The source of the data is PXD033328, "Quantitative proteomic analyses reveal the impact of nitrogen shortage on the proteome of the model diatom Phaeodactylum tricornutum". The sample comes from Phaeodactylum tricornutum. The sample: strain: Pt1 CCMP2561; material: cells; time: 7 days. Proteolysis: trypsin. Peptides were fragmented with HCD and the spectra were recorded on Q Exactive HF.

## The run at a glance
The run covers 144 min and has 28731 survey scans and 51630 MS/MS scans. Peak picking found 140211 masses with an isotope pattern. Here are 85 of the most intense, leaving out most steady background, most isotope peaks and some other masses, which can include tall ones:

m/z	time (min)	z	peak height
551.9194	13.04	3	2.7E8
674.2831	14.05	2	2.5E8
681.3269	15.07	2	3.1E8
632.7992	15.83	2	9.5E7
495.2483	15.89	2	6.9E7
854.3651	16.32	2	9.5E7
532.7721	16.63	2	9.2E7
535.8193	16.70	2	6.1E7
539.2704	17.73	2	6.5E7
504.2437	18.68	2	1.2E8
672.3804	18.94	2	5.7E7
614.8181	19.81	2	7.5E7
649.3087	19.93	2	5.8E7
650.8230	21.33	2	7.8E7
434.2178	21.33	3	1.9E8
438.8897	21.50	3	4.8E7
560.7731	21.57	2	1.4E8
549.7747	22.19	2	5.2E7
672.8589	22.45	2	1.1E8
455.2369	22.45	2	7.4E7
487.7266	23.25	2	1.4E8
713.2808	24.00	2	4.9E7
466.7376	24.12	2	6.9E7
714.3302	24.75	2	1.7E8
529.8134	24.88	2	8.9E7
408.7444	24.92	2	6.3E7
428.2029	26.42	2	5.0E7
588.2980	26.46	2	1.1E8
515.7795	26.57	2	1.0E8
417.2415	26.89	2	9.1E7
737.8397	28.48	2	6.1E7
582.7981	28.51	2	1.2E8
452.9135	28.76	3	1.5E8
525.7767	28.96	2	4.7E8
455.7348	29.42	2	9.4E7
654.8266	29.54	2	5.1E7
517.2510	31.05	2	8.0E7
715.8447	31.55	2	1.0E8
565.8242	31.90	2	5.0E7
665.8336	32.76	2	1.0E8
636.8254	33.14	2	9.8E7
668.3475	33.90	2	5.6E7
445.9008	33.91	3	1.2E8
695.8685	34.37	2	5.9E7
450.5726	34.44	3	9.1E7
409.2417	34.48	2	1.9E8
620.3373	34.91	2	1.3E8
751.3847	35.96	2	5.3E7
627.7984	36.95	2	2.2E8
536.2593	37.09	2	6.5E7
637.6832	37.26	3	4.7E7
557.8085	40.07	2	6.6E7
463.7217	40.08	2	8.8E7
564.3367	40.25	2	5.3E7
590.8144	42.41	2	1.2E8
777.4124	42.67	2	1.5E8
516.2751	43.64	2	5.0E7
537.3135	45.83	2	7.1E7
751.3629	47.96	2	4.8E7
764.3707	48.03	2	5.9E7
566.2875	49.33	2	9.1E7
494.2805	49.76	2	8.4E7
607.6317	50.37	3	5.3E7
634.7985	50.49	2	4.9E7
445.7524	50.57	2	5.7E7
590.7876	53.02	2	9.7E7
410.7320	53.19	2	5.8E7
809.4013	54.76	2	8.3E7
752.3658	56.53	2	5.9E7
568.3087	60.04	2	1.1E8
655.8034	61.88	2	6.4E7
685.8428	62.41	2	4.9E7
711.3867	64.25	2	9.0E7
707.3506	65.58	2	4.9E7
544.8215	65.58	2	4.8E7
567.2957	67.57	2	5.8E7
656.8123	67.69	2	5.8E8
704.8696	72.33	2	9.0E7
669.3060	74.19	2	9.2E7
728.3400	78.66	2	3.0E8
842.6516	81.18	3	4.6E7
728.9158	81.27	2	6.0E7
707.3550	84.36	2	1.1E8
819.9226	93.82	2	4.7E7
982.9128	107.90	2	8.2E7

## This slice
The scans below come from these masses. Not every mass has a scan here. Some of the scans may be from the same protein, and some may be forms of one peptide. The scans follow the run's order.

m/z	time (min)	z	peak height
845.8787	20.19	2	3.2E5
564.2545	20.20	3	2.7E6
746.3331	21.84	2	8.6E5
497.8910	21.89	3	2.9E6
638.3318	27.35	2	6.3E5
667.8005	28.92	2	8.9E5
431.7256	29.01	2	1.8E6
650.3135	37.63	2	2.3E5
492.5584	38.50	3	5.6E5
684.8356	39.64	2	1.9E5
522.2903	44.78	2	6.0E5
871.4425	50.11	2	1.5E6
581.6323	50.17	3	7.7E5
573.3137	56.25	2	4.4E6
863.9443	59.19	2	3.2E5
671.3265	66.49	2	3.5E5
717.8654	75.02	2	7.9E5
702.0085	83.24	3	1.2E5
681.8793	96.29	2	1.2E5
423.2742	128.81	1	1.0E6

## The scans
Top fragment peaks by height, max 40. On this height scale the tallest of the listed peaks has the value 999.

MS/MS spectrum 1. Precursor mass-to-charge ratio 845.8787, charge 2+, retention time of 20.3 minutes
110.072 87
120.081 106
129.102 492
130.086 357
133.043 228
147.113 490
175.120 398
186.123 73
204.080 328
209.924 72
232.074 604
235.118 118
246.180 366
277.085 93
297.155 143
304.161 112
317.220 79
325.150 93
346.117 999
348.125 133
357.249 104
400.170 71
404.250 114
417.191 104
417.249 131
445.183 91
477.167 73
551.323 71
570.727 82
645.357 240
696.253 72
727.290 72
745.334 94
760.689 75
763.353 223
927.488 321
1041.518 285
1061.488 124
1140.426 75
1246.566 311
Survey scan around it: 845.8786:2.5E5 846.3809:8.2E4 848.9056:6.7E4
Top candidate: C(+57.02)ANVGQHEEDFSAVK
Estimated probability: 0.99
Labelled peaks:
b3+	346.117
b2+	232.074
y1-H2O+	129.102
y1+	147.113
y2+	246.180
y1-NH3+	130.086
a2+	204.080
y11+	1246.566
a1+	133.043
y9+	1061.488
y4+	404.250
immonium F	120.081
a4+	417.191
b4+	445.183
immonium H	110.072
b10++	570.727
y3+	317.220
b10+	1140.426
y5+	551.323

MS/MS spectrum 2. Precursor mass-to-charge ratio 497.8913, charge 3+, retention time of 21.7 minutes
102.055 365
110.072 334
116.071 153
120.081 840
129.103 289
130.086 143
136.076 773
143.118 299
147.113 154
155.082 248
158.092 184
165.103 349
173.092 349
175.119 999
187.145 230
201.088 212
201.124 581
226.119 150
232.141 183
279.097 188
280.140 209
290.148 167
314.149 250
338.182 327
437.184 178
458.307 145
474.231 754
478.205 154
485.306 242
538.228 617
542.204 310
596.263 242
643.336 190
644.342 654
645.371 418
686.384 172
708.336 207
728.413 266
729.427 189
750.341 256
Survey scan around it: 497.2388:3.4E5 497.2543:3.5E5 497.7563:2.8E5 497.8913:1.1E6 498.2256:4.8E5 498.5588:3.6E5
Top candidate: AAHM(+15.99)DLEGITM(+15.99)DR
Estimated probability: 0.99
Labelled peaks:
y1+	175.119
y4-CH4SO+	474.231
y4+	538.228
immonium E	102.055
immonium H	110.072
b5+	542.204
b3+	280.140
y6+	708.336
y1-NH3+	158.092
y3+	437.184
y2+	290.148
b5-CH4SO+	478.205

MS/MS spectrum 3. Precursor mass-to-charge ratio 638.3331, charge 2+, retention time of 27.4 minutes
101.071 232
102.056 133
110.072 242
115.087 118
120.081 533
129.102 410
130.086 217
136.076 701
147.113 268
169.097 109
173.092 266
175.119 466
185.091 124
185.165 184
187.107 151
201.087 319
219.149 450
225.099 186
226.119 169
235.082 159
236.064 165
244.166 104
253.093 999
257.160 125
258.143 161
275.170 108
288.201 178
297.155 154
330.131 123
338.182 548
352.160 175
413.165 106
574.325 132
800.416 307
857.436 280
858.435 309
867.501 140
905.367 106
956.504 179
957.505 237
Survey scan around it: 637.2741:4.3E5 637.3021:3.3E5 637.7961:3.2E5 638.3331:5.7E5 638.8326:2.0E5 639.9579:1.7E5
Top candidate: FVQTPEGELQK
Estimated probability: 0.90
Labelled peaks:
immonium F	120.081
a2+	219.149
y1-H2O+	129.102
y7+	800.416
y1+	147.113
immonium Q	101.071
y1-NH3+	130.086
y2-NH3+	258.143
immonium E	102.056
y5+	574.325
y2-H2O+	257.160
y2+	275.170
internal-PEGE	413.165

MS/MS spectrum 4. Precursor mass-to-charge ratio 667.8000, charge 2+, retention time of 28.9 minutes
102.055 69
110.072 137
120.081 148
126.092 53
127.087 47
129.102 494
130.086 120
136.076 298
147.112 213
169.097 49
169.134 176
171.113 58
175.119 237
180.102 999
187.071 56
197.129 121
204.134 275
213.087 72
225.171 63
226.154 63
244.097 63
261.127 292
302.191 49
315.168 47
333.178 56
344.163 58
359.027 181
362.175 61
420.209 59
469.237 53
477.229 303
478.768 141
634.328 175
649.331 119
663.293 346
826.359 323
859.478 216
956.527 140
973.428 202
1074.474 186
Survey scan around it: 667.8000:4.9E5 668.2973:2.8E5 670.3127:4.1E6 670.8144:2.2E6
Top candidate: LM(+15.99)TFYGEGSEGK
Estimated probability: 0.99
Labelled peaks:
y1-H2O+	129.102
y7+	663.293
y8+	826.359
y5+	477.229
immonium Y	136.076
b2+	261.127
y2+	204.134
y1+	147.112
y9+	973.428
y10+	1074.474
immonium F	120.081
b2-CH4SO+	197.129
y1-NH3+	130.086
immonium E	102.055
b3+	362.175
y4+	420.209
b3-H2O+	344.163
y3+	333.178
internal-GE	187.071
y3-H2O+	315.168

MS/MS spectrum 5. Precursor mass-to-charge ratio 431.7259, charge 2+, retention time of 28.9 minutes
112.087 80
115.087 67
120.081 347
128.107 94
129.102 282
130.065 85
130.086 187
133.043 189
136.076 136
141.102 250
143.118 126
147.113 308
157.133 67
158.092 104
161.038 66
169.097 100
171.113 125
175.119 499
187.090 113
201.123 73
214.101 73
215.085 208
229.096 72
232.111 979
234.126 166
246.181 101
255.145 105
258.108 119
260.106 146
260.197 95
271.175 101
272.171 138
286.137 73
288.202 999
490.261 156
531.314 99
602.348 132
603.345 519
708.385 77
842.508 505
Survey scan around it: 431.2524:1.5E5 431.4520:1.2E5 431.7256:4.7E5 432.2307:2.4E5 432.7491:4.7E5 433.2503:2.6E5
Top candidate: C(+57.02)VISDLR
Estimated probability: 0.98
Labelled peaks:
y2+	288.202
a2+	232.111
y5+	603.345
y1+	175.119
a1+	133.043
y4+	490.261
b2+	260.106
y1-NH3+	158.092
y2-NH3+	271.175
immonium R-NH3	112.087
internal-IS	201.123

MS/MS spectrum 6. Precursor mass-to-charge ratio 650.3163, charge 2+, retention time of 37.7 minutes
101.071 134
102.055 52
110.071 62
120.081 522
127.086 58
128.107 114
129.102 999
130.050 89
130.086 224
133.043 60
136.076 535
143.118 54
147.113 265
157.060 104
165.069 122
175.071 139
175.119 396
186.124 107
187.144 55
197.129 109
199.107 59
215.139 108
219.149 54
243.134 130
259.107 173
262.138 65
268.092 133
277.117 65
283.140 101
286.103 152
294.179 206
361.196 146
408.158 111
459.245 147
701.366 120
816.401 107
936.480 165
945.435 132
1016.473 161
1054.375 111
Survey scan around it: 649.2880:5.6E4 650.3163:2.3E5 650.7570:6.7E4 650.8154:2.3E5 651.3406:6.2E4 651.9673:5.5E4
Top candidate: no reliable match

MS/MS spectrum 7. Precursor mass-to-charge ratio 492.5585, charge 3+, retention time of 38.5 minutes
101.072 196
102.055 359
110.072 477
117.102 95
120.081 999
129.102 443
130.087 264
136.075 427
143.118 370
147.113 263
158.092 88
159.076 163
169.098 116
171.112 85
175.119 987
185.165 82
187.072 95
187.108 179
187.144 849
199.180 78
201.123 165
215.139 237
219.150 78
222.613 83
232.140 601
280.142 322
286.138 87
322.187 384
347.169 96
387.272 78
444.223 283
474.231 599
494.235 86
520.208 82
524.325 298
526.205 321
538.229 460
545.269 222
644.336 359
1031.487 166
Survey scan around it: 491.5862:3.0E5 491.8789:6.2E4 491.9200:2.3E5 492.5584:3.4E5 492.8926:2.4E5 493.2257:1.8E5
Against scan 2, the neutral mass is about 16.00 Da lighter. Shared peaks include that scan's b3+, y1+ and y4+. Moved by the same mass: scan 2's b5+ to 526.205.
Top candidate: AAHMDLEGITM(+15.99)DR
Estimated probability: 0.90
Labelled peaks:
y1+	175.119
y4-CH4SO+	474.231
immonium H	110.072
y4+	538.229
immonium E	102.055
y6-CH4SO+	644.336
b3+	280.142
b5+	526.205
y1-NH3+	158.092

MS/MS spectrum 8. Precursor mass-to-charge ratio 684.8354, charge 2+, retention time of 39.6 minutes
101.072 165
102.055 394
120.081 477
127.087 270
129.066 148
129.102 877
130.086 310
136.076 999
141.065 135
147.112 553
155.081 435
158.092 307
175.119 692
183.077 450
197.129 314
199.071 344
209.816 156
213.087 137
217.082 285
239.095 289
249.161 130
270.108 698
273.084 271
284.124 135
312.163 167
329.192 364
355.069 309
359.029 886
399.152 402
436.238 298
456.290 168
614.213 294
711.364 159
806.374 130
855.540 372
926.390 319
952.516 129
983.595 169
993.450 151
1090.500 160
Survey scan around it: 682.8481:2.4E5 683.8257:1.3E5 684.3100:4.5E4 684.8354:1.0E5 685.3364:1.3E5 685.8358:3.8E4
Top candidate: (+42.01)-SASEIQFQSTTK
Estimated probability: 0.90
Labelled peaks:
y1-H2O+	129.102
b3-H2O+	270.108
y1+	147.112
immonium F	120.081
b2-H2O+	183.077
b4-H2O+	399.152
a1+	102.055
y1-NH3+	130.086
y4+	436.238
immonium Q	101.072
y6+	711.364
y8+	952.516

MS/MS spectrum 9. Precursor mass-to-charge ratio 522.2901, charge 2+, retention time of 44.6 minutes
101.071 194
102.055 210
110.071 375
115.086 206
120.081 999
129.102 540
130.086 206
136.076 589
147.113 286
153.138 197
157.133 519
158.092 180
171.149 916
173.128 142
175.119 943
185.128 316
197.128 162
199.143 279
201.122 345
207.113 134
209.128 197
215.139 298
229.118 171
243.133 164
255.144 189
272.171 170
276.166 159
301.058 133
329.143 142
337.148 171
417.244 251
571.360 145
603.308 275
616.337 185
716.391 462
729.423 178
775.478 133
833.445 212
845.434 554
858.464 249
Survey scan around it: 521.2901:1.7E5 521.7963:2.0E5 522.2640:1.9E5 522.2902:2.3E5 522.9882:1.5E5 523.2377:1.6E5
Top candidate: VVELADIER
Estimated probability: 0.99
Labelled peaks:
y1+	175.119
a2+	171.149
y7+	845.434
y6+	716.391
b2+	199.143
y5+	603.308
y3+	417.244
immonium E	102.055
y1-NH3+	158.092

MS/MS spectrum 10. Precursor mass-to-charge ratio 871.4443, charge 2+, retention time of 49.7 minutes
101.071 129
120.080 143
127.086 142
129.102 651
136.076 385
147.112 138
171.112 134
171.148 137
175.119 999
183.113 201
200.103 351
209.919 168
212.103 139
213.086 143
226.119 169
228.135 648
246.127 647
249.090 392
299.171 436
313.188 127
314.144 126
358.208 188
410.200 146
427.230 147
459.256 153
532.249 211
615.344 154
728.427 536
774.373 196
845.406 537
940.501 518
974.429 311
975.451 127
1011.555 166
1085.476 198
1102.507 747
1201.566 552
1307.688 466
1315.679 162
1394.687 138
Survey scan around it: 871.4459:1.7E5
Top candidate: M(+15.99)TVSPQAAPDLPETIR
Estimated probability: 0.95
Labelled peaks:
y1+	175.119
y6+	728.427
y8+	940.501
y12+	1307.688
b2+	249.090
b5+	532.249
y9+	1011.555
y5+	615.344
immonium Q	101.071
Likely also present: LNAQLVQEAELNQDR, charge 2, m/z 870.95; its peaks: b2+ 228.135, b3+ 299.171, b4+ 427.230, y6+ 774.373, y7+ 845.406, y9+ 1102.507

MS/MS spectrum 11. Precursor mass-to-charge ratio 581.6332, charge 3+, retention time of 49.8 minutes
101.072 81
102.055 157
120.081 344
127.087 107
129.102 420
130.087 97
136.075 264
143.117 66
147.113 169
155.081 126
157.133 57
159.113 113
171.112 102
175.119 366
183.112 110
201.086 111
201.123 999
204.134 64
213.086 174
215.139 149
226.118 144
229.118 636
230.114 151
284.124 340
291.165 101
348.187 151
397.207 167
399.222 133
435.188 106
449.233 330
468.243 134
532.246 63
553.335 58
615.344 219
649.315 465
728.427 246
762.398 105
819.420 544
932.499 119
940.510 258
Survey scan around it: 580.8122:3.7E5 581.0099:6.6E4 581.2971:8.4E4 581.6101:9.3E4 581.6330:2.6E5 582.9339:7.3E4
Top candidate: M(+15.99)TVSPQAAPDLPETIR at M+1
Estimated probability: 0.85
Alternatives: none of these (prob. 0.15)
Labelled peaks:
y1+	175.119
y8+	940.510
y6+	728.427
y5+	615.344
immonium E	102.055
b5-CH4SO+	468.243
b4+	435.188
immonium Q	101.072
b5+	532.246

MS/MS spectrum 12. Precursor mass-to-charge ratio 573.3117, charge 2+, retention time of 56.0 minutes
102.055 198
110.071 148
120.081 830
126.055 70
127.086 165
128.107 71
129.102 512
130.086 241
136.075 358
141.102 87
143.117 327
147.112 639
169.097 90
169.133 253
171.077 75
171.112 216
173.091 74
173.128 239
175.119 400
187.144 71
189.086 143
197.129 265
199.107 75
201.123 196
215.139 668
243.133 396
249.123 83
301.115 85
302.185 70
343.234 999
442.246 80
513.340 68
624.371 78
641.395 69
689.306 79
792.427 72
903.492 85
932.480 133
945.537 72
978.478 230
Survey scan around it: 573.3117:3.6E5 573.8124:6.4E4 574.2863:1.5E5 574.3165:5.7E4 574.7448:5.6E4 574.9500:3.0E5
Top candidate: IEFDQGLPVK
Estimated probability: 0.99
Labelled peaks:
y3+	343.234
immonium F	120.081
a2+	215.139
y1+	147.112
y1-H2O+	129.102
b2+	243.133
internal-GL-CO	143.117
internal-PV	197.129
internal-PV-CO	169.133
y1-NH3+	130.086
internal-GL	171.112
immonium E	102.055
internal-DQG	301.115
y8+	903.492
y6-NH3+	624.371
y6+	641.395
y5+	513.340

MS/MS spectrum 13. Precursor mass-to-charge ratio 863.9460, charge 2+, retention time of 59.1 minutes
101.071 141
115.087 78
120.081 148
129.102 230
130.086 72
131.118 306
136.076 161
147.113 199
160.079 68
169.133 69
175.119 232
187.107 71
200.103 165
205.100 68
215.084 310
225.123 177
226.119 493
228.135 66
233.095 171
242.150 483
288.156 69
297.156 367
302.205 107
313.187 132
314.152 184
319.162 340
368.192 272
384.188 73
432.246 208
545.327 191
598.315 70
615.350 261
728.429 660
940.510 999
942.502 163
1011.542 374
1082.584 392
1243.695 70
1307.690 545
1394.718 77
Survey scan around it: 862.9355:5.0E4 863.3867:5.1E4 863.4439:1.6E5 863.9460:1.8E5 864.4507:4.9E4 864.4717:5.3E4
Top candidate: MTVSPQAAPDLPETIR at M+1
Estimated probability: 0.99
Labelled peaks:
y8+	940.510
y6+	728.429
y12+	1307.690
internal-PQ	226.119
y10+	1082.584
y9+	1011.542
internal-PQA	297.156
b2-H2O+	215.084
internal-PQAA	368.192
y5+	615.350
y1+	175.119
b3-H2O+	314.152
b2+	233.095
internal-QA	200.103
immonium Q	101.071
y13+	1394.718
internal-SPQA	384.188
internal-VS	187.107
y5-NH3+	598.315
internal-TVS	288.156
a2+	205.100

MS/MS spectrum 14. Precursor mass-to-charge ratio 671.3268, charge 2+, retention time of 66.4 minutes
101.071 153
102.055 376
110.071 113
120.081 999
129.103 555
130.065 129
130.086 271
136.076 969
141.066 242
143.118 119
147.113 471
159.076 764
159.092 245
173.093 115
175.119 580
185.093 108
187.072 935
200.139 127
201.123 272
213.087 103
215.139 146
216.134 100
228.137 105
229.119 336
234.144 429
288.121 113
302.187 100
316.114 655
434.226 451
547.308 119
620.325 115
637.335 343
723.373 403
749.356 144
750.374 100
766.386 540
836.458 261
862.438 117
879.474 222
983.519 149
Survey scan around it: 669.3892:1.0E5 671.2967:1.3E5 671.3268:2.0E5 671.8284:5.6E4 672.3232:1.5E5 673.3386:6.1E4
Top candidate: DAEFIESFK(+43.01)GR
Estimated probability: 0.85
Alternatives: none of these (prob. 0.15)
Labelled peaks:
immonium F	120.081
b2+	187.072
a2+	159.076
b3+	316.114
y1+	175.119
y6+	766.386
immonium E	102.055
y5+	637.335
y7+	879.474
y6-NH3+	749.356
y7-NH3+	862.438
a3+	288.121

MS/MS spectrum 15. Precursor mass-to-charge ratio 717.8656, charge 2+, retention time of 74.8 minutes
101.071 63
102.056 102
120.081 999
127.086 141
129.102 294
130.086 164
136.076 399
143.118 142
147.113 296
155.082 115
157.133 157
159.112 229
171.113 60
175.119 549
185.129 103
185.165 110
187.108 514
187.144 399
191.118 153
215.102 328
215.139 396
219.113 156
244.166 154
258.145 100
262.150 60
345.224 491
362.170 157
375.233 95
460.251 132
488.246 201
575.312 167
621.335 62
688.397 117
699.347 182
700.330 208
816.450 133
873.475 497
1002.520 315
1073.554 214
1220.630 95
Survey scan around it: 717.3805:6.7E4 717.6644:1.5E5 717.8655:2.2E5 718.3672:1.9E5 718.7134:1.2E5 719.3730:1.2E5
Top candidate: DVFAEGGALAEISR
Estimated probability: 0.99
Labelled peaks:
immonium F	120.081
y1+	175.119
a2+	187.108
y9+	873.475
b2+	215.102
y10+	1002.520
y11+	1073.554
y5+	575.312
b3+	362.170
internal-AL-CO	157.133
internal-FA	219.113
internal-FA-CO	191.118
y8+	816.450
y6+	688.397
internal-AL	185.129
immonium E	102.056
y3+	375.233
y12+	1220.630
y2+	262.150

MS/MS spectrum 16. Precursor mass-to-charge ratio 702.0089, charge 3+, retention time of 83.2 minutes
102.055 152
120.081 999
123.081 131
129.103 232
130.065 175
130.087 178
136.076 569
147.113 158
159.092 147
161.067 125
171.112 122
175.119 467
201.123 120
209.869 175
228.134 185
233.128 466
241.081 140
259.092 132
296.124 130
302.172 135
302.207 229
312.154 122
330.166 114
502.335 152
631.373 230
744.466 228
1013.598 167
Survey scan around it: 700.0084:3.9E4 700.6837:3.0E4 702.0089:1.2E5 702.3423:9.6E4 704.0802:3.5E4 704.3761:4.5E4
Top candidate: VQEEEVDM(+15.99)DPTALELLTR
Estimated probability: 0.90
Labelled peaks:
y1+	175.119
y5+	631.373
y6+	744.466
b2+	228.134
y9+	1013.598
immonium E	102.055
y4+	502.335

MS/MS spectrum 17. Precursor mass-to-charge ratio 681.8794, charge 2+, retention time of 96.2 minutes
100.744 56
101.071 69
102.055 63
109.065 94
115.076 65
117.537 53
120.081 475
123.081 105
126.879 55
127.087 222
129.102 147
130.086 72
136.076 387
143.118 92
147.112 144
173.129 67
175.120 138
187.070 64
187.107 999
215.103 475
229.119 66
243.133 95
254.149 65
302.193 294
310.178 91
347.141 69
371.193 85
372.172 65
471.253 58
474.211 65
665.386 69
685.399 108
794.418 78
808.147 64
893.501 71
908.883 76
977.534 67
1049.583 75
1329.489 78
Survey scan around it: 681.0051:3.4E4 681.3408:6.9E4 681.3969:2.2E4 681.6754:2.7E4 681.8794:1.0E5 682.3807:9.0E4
Top candidate: DVVGVVELELYK
Estimated probability: 0.99
Labelled peaks:
a2+	187.107
b2+	215.103
immonium Y	136.076
y1-H2O+	129.102
y1+	147.112
internal-EL	243.133
y2+	310.178
b4+	371.193
y6+	794.418
y9+	1049.583
y1-NH3+	130.086
y7+	893.501
y5+	665.386
internal-VE	229.119
immonium E	102.055

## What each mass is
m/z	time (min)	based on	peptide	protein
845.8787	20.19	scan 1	C(+57.02)ANVGQHEEDFSAVK	Argininosuccinate synthase (A0A8J9SPG7)
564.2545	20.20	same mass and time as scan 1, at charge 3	C(+57.02)ANVGQHEEDFSAVK	Argininosuccinate synthase (A0A8J9SPG7)
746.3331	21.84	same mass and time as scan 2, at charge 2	AAHM(+15.99)DLEGITM(+15.99)DR	Argininosuccinate synthase (A0A8J9SPG7)
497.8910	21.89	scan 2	AAHM(+15.99)DLEGITM(+15.99)DR	Argininosuccinate synthase (A0A8J9SPG7)
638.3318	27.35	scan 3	FVQTPEGELQK	RuvB-like helicase (B7FUZ3)
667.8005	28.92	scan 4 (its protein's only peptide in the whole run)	LM(+15.99)TFYGEGSEGK	Uncharacterized protein (B7GAE3) (rests on one peptide)
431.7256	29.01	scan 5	C(+57.02)VISDLR	Argininosuccinate synthase (A0A8J9SPG7)
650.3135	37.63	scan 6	unassigned	-
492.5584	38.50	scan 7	AAHMDLEGITM(+15.99)DR	Argininosuccinate synthase (A0A8J9SPG7)
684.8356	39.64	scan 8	(+42.01)-SASEIQFQSTTK	RuvB-like helicase (B7FUZ3)
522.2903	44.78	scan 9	VVELADIER	RuvB-like helicase (B7FUZ3)
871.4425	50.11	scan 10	M(+15.99)TVSPQAAPDLPETIR	Argininosuccinate synthase (A0A8J9SPG7)
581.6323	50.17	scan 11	M(+15.99)TVSPQAAPDLPETIR at M+1	Argininosuccinate synthase (A0A8J9SPG7)
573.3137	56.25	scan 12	IEFDQGLPVK	Argininosuccinate synthase (A0A8J9SPG7)
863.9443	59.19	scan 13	MTVSPQAAPDLPETIR at M+1	Argininosuccinate synthase (A0A8J9SPG7)
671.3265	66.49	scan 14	DAEFIESFK(+43.01)GR	Argininosuccinate synthase (A0A8J9SPG7)
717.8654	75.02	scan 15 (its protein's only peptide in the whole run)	DVFAEGGALAEISR	NADPH-dependent FMN reductase-like domain-containing protein (B7G3F2) (rests on one peptide)
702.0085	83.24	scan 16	VQEEEVDM(+15.99)DPTALELLTR	RuvB-like helicase (B7FUZ3)
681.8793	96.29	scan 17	DVVGVVELELYK	Argininosuccinate synthase (A0A8J9SPG7)
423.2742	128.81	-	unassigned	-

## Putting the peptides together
- Scans 1, 2, 5, 7, 10, 11, 12, 13, 14 and 17: 7 peptides of Argininosuccinate synthase (PTTT1_LOCUS7083, A0A8J9SPG7). These scans cover residues 36-50, 61-67, 149-159, 211-236, 294-306 and 346-357 of its 418 residues.
- Scans 3, 8, 9 and 16: 4 peptides of RuvB-like helicase (PHATRDRAFT_50825, B7FUZ3). These scans cover residues 2-13, 207-217, 358-375 and 403-411 of its 451 residues.